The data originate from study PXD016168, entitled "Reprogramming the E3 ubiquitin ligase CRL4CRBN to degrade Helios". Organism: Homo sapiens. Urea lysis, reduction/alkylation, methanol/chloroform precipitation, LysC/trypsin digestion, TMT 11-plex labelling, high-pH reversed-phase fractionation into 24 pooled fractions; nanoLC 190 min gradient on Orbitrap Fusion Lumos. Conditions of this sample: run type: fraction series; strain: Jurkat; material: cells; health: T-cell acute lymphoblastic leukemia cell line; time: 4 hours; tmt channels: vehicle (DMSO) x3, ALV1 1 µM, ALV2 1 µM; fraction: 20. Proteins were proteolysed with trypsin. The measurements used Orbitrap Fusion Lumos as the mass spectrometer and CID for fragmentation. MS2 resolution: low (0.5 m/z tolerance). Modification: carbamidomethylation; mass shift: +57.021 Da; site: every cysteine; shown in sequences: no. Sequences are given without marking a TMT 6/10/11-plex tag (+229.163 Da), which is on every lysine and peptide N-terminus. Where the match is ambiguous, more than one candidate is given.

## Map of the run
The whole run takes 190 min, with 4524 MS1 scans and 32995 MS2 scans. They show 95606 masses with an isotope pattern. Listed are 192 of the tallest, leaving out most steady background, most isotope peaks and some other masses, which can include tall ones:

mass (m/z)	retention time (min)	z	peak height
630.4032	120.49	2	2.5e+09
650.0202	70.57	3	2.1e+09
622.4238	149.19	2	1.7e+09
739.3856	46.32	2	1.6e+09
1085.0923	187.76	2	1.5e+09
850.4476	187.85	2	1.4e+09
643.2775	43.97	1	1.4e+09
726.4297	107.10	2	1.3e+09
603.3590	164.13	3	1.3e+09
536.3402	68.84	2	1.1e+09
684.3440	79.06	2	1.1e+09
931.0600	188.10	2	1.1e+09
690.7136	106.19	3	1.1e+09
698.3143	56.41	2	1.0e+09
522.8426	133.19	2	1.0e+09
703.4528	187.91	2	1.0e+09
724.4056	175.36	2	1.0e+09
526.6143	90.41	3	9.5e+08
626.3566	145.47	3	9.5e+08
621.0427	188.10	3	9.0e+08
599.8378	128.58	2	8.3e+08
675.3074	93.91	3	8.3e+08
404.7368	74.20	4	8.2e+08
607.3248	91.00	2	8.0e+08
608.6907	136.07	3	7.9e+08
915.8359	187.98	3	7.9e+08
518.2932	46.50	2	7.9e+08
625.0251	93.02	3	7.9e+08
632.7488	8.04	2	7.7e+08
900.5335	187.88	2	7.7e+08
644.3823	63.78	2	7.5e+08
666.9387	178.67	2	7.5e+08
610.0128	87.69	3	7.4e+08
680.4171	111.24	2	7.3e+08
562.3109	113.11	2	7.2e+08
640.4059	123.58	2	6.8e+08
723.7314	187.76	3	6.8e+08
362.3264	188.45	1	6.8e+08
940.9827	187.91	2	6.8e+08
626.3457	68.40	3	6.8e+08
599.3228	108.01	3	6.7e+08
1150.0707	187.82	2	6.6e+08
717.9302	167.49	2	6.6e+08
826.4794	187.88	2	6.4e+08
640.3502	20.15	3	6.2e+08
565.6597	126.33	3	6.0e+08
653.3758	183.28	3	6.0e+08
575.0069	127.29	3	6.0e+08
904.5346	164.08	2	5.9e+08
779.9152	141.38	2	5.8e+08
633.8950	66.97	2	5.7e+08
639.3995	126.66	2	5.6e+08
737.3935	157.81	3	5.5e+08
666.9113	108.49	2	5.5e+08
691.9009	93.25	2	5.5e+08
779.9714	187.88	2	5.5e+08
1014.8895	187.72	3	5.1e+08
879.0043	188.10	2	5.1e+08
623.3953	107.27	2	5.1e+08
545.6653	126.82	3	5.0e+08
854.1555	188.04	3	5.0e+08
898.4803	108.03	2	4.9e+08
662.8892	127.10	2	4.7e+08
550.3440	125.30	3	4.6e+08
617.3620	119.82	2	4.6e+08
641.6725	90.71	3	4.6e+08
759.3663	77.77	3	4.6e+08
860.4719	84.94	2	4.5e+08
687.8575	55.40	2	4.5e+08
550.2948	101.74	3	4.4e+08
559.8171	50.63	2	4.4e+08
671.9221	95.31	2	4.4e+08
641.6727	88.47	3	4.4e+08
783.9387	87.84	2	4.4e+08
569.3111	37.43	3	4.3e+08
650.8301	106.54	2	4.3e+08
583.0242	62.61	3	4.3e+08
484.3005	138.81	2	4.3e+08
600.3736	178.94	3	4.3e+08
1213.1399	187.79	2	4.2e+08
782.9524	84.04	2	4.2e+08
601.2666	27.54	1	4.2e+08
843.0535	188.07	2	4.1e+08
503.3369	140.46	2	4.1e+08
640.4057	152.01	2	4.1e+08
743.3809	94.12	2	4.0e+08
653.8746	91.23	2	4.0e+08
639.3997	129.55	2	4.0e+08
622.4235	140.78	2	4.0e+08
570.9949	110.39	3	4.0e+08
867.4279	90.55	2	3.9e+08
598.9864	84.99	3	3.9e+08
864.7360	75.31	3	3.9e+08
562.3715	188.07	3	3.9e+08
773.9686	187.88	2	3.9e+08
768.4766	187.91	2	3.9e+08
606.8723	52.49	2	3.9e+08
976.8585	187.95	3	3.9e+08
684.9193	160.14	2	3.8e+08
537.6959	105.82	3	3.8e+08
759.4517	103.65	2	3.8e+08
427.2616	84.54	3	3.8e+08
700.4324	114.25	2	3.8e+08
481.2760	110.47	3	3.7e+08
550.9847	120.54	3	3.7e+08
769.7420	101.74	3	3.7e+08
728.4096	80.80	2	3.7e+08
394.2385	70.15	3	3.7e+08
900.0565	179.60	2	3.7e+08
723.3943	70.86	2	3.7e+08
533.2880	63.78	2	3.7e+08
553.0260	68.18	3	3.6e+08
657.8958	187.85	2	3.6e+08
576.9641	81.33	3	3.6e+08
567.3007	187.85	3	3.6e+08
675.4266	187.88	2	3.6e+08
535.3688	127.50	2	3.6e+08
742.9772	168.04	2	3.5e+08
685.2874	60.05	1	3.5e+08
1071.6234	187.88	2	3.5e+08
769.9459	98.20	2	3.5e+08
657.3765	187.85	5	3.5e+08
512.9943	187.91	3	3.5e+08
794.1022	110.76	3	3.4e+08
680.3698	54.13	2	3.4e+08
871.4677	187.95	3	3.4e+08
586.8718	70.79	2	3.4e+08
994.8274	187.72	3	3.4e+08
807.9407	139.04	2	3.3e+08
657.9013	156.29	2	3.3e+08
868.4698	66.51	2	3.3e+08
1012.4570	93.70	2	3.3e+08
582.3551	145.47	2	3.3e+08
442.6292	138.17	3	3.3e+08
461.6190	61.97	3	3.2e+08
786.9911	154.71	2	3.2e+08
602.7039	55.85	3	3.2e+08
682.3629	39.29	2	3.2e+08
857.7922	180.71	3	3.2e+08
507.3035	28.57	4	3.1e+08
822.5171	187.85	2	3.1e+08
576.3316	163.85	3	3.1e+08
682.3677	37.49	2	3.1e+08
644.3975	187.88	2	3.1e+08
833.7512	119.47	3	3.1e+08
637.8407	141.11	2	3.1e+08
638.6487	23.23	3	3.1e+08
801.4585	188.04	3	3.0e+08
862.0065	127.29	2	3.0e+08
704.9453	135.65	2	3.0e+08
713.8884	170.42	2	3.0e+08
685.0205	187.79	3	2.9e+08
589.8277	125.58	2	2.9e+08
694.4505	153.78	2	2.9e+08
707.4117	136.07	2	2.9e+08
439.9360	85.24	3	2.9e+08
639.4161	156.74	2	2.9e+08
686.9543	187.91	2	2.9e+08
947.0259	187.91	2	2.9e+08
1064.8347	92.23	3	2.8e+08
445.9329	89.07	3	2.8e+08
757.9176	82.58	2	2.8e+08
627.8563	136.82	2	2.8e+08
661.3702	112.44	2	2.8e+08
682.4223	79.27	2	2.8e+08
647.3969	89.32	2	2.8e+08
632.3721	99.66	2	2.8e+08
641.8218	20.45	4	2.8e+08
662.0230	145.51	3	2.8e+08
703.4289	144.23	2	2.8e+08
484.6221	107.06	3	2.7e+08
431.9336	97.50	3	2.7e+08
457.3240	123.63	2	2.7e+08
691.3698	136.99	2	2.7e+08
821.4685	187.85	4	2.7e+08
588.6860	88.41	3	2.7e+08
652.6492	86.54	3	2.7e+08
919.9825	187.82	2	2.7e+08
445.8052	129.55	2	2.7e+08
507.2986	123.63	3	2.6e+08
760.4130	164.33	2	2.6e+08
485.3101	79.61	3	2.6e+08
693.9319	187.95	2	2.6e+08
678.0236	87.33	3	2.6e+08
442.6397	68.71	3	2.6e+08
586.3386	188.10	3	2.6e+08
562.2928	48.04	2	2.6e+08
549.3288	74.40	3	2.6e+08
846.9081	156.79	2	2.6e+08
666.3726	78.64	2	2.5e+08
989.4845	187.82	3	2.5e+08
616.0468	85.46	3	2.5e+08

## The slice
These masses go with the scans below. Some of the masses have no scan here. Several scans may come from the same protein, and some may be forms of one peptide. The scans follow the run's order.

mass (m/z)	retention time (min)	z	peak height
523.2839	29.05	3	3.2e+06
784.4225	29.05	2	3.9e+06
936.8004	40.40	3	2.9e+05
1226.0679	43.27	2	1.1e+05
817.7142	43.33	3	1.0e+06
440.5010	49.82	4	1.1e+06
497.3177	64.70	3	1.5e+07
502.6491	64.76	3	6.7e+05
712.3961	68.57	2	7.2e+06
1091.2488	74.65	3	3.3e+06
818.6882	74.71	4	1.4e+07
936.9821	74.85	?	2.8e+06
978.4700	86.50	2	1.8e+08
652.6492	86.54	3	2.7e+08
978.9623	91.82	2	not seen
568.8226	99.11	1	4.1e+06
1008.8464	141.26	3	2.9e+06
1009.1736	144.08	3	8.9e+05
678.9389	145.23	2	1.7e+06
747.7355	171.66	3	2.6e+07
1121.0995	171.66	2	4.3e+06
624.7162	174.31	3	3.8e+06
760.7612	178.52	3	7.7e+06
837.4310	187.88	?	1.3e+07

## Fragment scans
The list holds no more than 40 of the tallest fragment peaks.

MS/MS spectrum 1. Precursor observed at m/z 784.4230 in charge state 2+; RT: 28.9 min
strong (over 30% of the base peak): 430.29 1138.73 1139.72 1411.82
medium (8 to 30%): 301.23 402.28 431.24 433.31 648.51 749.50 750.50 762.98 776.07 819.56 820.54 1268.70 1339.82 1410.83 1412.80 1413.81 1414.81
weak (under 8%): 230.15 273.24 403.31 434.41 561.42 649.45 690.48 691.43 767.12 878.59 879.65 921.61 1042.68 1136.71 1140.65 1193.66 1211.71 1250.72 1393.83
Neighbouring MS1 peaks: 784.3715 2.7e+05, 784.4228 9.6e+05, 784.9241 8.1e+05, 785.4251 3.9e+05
Assignments:
a1	273.24
b1	301.23
a2	402.28
b2	430.29
y2	433.31
y2 isotope	434.41
y3	561.42
y4	648.51
b4	690.48
y5	749.50
b5	819.56
y6	878.59
y8	1138.73
y9-NH3	1250.72
Possible identities:
  AEPYETSQGK, probability 99%

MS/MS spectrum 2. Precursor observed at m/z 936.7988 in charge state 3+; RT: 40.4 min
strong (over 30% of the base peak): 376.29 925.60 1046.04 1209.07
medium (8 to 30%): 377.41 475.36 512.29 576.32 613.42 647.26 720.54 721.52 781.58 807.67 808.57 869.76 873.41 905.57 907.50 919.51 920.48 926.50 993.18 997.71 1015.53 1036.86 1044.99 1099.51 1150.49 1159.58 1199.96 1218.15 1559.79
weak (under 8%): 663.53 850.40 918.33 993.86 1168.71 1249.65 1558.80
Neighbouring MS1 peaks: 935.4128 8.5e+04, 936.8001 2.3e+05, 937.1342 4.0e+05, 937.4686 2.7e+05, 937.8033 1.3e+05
Assignments:
y1	376.29
y1 isotope	377.41
y2	475.36
b3	512.29
y3	576.32
b4	613.42
y4	663.53
y5	720.54
b6	781.58
y6	807.67
b8	925.60
b8 isotope	926.50
b20²⁺	1044.99
Possible identities:
  APNTPASGANGDGSMSQTQSGSTVK, probability 99%

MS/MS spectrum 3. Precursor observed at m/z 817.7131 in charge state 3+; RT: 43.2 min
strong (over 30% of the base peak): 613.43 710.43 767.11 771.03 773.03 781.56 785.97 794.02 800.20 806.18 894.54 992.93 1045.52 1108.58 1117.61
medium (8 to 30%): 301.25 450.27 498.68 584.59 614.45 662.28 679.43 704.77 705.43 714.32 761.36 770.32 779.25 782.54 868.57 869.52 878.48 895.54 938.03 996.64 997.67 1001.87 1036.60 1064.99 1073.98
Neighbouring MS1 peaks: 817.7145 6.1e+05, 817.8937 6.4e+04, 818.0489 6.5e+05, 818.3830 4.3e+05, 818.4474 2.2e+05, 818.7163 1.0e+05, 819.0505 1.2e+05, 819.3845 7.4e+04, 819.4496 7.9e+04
Relative to scan 2, this peptide measures about 357.26 Da lighter. Recurring here: that scan's b4 and b6. Shifted by that mass: that scan's y6 to 450.27 (y5 here).
Assignments:
b1	301.25
y5	450.27
b11²⁺	584.59
b4	613.43
b4 isotope	614.45
y7	679.43
b5	710.43
b14²⁺	714.32
b6	781.56
b6 isotope	782.54
b7	868.57
y9	894.54
y9 isotope	895.54
b9	996.64
b19²⁺	1001.87
b21²⁺	1073.98
Possible identities:
  APNTPASGANGDGSMSQTQSGSTV, probability 90%

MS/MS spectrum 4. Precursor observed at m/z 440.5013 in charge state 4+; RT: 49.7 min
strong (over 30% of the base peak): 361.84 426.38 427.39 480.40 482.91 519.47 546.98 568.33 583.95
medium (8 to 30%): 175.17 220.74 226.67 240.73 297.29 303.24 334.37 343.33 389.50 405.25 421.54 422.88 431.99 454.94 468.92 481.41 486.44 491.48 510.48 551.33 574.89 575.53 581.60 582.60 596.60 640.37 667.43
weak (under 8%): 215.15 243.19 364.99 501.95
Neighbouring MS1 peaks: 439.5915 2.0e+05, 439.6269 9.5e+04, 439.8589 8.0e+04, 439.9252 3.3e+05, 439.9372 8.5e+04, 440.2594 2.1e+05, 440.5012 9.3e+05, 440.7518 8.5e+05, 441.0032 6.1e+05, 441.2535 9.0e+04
Assignments:
y1	175.17
y3²⁺	220.74
b2²⁺	240.73
b3²⁺	297.29
y2	303.24
y5²⁺	334.37
b1	343.33
b4²⁺	361.84
b5²⁺	426.38
y7²⁺	454.94
b2	480.40
b2 isotope	481.41
b6²⁺	482.91
y8²⁺	519.47
b7²⁺	546.98
y4-NH3	551.33
y4	568.33
y9²⁺	583.95
b8²⁺	596.60
y10²⁺	640.37
y5	667.43
Possible identities:
  IHLEEIQVQHQR, probability 99%

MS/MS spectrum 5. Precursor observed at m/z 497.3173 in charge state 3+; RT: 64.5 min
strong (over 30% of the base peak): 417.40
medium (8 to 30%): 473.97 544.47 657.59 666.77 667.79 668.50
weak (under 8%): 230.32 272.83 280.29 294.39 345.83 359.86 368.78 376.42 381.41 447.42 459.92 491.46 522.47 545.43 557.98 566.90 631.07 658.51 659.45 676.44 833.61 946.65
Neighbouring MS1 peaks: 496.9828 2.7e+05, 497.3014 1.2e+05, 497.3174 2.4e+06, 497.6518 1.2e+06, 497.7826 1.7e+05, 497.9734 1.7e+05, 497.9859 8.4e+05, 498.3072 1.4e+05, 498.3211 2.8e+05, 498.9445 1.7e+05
Assignments:
y3²⁺	272.83
y1	376.42
b3²⁺	417.40
y2	447.42
b4²⁺	473.97
y3	544.47
y3 isotope	545.43
y4	657.59
y4 isotope	658.51
b3	833.61
b4	946.65
Possible identities:
  KMDIPAK, probability 99%

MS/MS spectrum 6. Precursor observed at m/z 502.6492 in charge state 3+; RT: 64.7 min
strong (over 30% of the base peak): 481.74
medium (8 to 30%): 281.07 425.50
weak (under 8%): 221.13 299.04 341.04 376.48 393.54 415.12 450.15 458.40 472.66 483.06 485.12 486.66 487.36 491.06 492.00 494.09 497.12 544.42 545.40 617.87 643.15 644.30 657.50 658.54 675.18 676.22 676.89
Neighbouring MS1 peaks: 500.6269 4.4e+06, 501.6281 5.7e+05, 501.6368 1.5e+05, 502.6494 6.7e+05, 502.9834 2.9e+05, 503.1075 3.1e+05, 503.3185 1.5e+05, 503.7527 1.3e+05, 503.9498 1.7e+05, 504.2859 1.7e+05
Compared with scan 5, this peptide measures about 16.00 Da heavier. The peaks in common include scan 5's y3 and y4. Moved by the same mass, divided by the ion's charge: that scan's b3²⁺ to 425.50, b4²⁺ to 481.74.
Assignments:
b3²⁺	425.50
b4²⁺	481.74
y3	544.42
y4	657.50
Possible identities:
  KM(+15.99)DIPAK, probability 90%

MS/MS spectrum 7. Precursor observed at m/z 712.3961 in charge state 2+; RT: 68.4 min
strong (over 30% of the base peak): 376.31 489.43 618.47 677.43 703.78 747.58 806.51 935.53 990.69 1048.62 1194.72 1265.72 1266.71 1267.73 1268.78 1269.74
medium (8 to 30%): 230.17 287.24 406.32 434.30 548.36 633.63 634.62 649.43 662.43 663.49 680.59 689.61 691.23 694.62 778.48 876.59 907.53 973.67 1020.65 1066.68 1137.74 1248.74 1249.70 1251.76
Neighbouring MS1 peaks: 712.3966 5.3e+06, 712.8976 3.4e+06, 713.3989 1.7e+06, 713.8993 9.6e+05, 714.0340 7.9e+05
Assignments:
b1	287.24
y1	376.31
a2	406.32
b2	434.30
y2	489.43
b3	548.36
y3	618.47
a4	649.43
b4	677.43
parent-H2O²⁺	703.78
y4	747.58
a5	778.48
b5	806.51
y5	876.59
a6	907.53
b6	935.53
y6-NH3	973.67
y6	990.69
a7	1020.65
b7	1048.62
y7	1137.74
Possible identities:
  GFNEEEIK, probability 99%

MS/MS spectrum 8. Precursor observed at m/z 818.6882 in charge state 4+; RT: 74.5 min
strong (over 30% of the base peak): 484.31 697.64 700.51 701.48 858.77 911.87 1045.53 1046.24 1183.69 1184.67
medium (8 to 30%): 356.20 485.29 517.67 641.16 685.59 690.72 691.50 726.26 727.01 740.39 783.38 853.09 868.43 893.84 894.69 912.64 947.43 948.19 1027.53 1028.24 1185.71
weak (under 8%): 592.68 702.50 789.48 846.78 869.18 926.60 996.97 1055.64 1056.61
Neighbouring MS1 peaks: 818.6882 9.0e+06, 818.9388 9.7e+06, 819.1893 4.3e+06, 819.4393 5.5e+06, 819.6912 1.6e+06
Assignments:
y5²⁺	517.67
b5	700.51
b5 isotope	701.48
b12²⁺	726.26
b15²⁺ or y12²⁺	868.43
y13²⁺	911.87
b7	926.60
y14²⁺	947.43
y15²⁺	996.97
a8	1027.53
y16²⁺	1045.53
b8	1055.64
b9	1183.69
b9 isotope	1184.67
Possible identities:
  AGDNIPEEQPVASTPTTVSDGENKK, probability 90%

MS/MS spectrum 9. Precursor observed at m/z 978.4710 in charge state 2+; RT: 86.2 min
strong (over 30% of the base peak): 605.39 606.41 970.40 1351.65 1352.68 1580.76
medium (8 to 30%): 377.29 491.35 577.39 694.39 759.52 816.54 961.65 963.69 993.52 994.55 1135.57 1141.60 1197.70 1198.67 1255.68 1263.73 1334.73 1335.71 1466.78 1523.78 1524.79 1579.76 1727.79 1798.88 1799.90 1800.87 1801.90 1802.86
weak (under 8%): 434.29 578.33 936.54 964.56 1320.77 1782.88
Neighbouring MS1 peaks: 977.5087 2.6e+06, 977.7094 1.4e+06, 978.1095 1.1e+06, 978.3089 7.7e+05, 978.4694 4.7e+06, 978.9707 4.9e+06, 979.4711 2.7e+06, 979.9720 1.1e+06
Assignments:
b1	377.29
b2	434.29
b3	491.35
a4	577.39
b4	605.39
b4 isotope	606.41
y7	694.39
b6	759.52
b7	816.54
y9	936.54
b8	963.69
b8 isotope	964.56
parent-NH3²⁺	970.40
y10	993.52
y12	1197.70
y14-NH3	1334.73
y14-NH3 isotope	1335.71
y14	1351.65
b14	1523.78
b14 isotope	1524.79
y17	1579.76
b15	1580.76
Possible identities:
  FGGNPGGFGNQGGFGNSR, probability 99%

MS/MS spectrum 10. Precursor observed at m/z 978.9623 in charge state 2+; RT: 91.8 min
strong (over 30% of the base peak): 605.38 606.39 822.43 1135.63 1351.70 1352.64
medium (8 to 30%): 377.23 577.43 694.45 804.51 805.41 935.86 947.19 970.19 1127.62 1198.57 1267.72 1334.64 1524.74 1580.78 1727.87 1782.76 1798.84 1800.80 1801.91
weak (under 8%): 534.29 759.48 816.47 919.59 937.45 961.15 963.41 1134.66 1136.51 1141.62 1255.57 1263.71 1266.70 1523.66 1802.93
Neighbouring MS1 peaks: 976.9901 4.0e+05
Against scan 9, this peptide measures about 0.98 Da heavier. Recurring here: that scan's b1, b4, b6, b7, b8 and y7.
Assignments:
b1	377.23
a4	577.43
b4	605.38
y7	694.45
b6	759.48
y8-H2O	804.51
y8-NH3	805.41
b7	816.47
y8	822.43
y9-H2O	919.59
y9	937.45
b8	963.41
parent-H2O²⁺	970.19
b10	1135.63
b10 isotope	1136.51
y11	1141.62
y12	1198.57
y13	1255.57
b11	1263.71
y14-H2O	1334.64
y14	1352.64
y16	1523.66
b14	1524.74
y17	1580.78
b17	1782.76
Possible identities:
  FGGNPGGFGN(+0.98)QGGFGNSR, probability 99%

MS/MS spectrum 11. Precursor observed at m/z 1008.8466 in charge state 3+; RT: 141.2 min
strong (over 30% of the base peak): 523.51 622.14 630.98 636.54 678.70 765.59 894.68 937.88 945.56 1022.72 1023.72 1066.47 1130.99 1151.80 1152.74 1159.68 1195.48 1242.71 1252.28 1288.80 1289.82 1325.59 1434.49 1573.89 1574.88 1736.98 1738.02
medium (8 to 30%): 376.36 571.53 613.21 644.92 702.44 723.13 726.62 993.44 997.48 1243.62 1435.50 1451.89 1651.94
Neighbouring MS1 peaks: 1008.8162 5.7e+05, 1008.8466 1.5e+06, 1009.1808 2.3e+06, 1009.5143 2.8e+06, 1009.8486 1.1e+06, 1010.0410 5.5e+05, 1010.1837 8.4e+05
Assignments:
y1	376.36
y2	523.51
y3	636.54
y8²⁺	644.92
b11-H2O²⁺	678.70
b5	702.44
b12²⁺	723.13
y9²⁺	726.62
y4	765.59
y5	894.68
b15²⁺	937.88
b7	945.56
b16-H2O²⁺ or b16-NH3²⁺	993.44
y6	1022.72
b17²⁺	1066.47
b18²⁺	1130.99
y7	1151.80
y7 isotope	1152.74
b9	1159.68
b19²⁺	1195.48
b10-H2O or b20-H2O²⁺	1242.71
y8	1288.80
y8 isotope	1289.82
b21²⁺	1325.59
y9	1451.89
b13	1573.89
b13 isotope	1574.88
y11	1651.94
b14	1736.98
Possible identities:
  TNGAENETLTLAEYHEQEEIFK, probability 99%

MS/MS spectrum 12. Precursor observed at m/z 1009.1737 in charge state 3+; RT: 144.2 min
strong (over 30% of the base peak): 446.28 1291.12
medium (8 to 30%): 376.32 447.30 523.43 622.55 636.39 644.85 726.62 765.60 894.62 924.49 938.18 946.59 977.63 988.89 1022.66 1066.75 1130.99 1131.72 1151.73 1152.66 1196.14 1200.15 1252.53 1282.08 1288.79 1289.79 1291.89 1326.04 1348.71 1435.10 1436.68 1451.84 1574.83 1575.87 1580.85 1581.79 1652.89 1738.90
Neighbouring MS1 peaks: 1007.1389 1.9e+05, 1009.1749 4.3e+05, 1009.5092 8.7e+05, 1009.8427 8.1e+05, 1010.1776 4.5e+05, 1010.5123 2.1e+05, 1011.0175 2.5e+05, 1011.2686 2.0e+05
Against scan 11, the neutral mass is about 0.98 Da heavier. Recurring here: scan 11's y4, y5, y6, y7, y8, y8²⁺, y9 and y9²⁺.
Assignments:
y1	376.32
b2	446.28
b2 isotope	447.30
y2	523.43
y3	636.39
y8²⁺	644.85
y9²⁺	726.62
y4	765.60
y5	894.62
b15²⁺	938.18
b7	946.59
y6	1022.66
b17²⁺	1066.75
b18²⁺	1130.99
y7	1151.73
y7 isotope	1152.66
b20²⁺	1252.53
y8	1288.79
y8 isotope	1289.79
y20²⁺	1291.12
b21²⁺	1326.04
y9	1451.84
b13	1574.83
b13 isotope	1575.87
y10	1580.85
y10 isotope	1581.79
Possible identities:
  TN(+0.98)GAENETLTLAEYHEQEEIFK, probability 75%
  TNGAEN(+0.98)ETLTLAEYHEQEEIFK, probability 15%
  none of these, probability 10%

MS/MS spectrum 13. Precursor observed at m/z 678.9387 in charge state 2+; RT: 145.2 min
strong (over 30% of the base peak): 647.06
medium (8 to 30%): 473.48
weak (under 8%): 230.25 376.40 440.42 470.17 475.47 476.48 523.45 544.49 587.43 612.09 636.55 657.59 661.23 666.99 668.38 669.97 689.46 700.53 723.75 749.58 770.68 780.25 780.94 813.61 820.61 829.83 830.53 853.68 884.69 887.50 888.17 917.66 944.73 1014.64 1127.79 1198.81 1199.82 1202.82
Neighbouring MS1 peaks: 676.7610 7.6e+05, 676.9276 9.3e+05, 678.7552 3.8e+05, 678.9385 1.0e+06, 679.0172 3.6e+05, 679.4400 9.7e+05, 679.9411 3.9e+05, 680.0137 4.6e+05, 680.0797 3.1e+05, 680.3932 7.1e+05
Assignments: none made
Possible identities: no peptide assigned

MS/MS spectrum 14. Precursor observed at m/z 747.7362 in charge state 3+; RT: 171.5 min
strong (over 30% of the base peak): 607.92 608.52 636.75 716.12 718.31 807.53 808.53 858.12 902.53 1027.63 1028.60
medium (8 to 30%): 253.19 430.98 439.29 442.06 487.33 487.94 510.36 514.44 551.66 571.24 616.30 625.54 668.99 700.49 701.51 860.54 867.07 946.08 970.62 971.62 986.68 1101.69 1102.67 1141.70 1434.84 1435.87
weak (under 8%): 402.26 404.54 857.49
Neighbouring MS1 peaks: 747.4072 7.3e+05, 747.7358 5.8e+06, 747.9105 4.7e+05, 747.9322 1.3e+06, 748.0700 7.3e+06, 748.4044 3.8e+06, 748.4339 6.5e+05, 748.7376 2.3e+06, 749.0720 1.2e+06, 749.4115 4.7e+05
Assignments:
y2	253.19
y8²⁺	404.54
b6²⁺	430.98
y4	439.29
b7²⁺	487.33
y5	510.36
b3	514.44
y11²⁺	571.24
b9²⁺	607.92
b10²⁺	636.75
b5	700.49
b5 isotope	701.51
b11²⁺	718.31
y8	807.53
y8 isotope	808.53
b14-H2O²⁺	857.49
b6	860.54
y9	970.62
y10	1027.63
b8	1101.69
b11	1434.84
Possible identities:
  NVASVCLQIGYPTVASVPH, probability 99%

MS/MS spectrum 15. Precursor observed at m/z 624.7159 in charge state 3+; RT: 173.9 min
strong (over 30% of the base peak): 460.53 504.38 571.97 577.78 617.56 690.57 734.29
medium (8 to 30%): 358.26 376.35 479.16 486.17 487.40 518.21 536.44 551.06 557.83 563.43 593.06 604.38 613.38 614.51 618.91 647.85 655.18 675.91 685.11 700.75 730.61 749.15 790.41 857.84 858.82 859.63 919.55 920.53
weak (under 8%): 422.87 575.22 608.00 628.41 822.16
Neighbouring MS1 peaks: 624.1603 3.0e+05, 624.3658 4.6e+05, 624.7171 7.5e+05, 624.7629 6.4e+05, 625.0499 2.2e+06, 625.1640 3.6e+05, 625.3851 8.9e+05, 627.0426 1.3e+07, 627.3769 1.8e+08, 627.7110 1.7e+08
Assignments:
b4²⁺ or y1-H2O	358.26
y1	376.35
b5²⁺	422.87
y2	504.38
b7²⁺	536.44
b8²⁺	571.97
y3	617.56
parent-H2O³⁺	618.91
b10²⁺	685.11
y4	730.61
b11²⁺	749.15
Possible identities:
  TLRDEINAILQK, probability 99%

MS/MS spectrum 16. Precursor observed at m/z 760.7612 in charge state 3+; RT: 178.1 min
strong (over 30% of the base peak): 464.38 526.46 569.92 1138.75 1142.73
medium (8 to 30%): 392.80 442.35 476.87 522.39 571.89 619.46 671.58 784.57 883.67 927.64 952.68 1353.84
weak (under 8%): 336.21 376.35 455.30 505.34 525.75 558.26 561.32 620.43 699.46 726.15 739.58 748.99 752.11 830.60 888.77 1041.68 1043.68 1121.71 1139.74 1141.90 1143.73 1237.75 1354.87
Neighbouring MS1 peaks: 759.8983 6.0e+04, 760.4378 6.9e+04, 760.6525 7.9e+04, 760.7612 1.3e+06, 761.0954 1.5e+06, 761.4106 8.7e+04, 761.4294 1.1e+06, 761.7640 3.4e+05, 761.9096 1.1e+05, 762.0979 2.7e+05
Assignments:
y1	376.35
b5²⁺	392.80
b2-NH3	442.35
y6²⁺	464.38
y2	505.34
b7²⁺	522.39
b3	558.26
y8²⁺	569.92
b8²⁺	571.89
y9²⁺	619.46
b4	671.58
y10²⁺	699.46
b11²⁺	726.15
y11²⁺	748.99
b5	784.57
y5	830.60
b6	883.67
b14²⁺	888.77
y6	927.64
y7	1041.68
b7	1043.68
y8-NH3	1121.71
y8	1138.75
y8 isotope	1139.74
b8	1142.73
b8 isotope	1143.73
y9	1237.75
b10	1353.84
b10 isotope	1354.87
Possible identities:
  NN(+0.98)VLIVCVPNPPIDEK, probability 65%
  N(+0.98)NVLIVCVPNPPIDEK, probability 35%

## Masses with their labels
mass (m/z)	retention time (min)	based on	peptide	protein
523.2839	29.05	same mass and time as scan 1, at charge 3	AEPYETSQGK	TLK2 (or a close relative)
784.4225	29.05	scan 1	AEPYETSQGK	TLK2 (or a close relative)
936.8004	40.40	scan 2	APNTPASGANGDGSMSQTQSGSTVK	Protease 1 (P15636) of Achromobacter lyticus, a contaminant
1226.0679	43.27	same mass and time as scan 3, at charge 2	APNTPASGANGDGSMSQTQSGSTV	Protease 1 (P15636) of Achromobacter lyticus, a contaminant
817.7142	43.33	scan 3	APNTPASGANGDGSMSQTQSGSTV	Protease 1 (P15636) of Achromobacter lyticus, a contaminant
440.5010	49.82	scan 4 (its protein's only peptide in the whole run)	IHLEEIQVQHQR	CCDC77 (rests on one peptide)
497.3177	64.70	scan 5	KMDIPAK	RO60
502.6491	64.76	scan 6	KM(+15.99)DIPAK	RO60
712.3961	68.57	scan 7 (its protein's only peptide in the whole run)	GFNEEEIK	NLRC3 (rests on one peptide)
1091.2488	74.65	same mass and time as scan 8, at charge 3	AGDNIPEEQPVASTPTTVSDGENKK	TMX2
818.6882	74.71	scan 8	AGDNIPEEQPVASTPTTVSDGENKK	TMX2
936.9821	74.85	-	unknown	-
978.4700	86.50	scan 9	FGGNPGGFGNQGGFGNSR	TARDBP
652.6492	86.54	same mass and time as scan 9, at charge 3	FGGNPGGFGNQGGFGNSR	TARDBP
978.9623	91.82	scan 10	FGGNPGGFGN(+0.98)QGGFGNSR	TARDBP
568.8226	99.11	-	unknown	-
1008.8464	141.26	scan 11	TNGAENETLTLAEYHEQEEIFK	TLK2 (or a close relative)
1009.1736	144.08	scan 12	TN(+0.98)GAENETLTLAEYHEQEEIFK (site uncertain)	TLK2 (or a close relative)
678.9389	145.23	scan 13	unknown	-
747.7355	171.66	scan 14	NVASVCLQIGYPTVASVPH	RPLP0
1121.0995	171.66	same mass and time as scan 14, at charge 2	NVASVCLQIGYPTVASVPH	RPLP0
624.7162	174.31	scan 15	TLRDEINAILQK	MTR
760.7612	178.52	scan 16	NN(+0.98)VLIVCVPNPPIDEK (site uncertain)	NUP50
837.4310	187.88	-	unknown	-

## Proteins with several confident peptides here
- Scans 1, 11 and 12: 2 peptides of Isoform 2 of Serine/threonine-protein kinase tousled-like 2 (TLK2, Q86UE8-2). These scans cover residues 67-76 and 367-388 of its 750 residues. Each could also come from a close relative.
- Scans 2 and 3: 2 peptides of Protease 1 (P15636, Achromobacter lyticus), a common contaminant. These scans cover residues 287-311 of its 653 residues.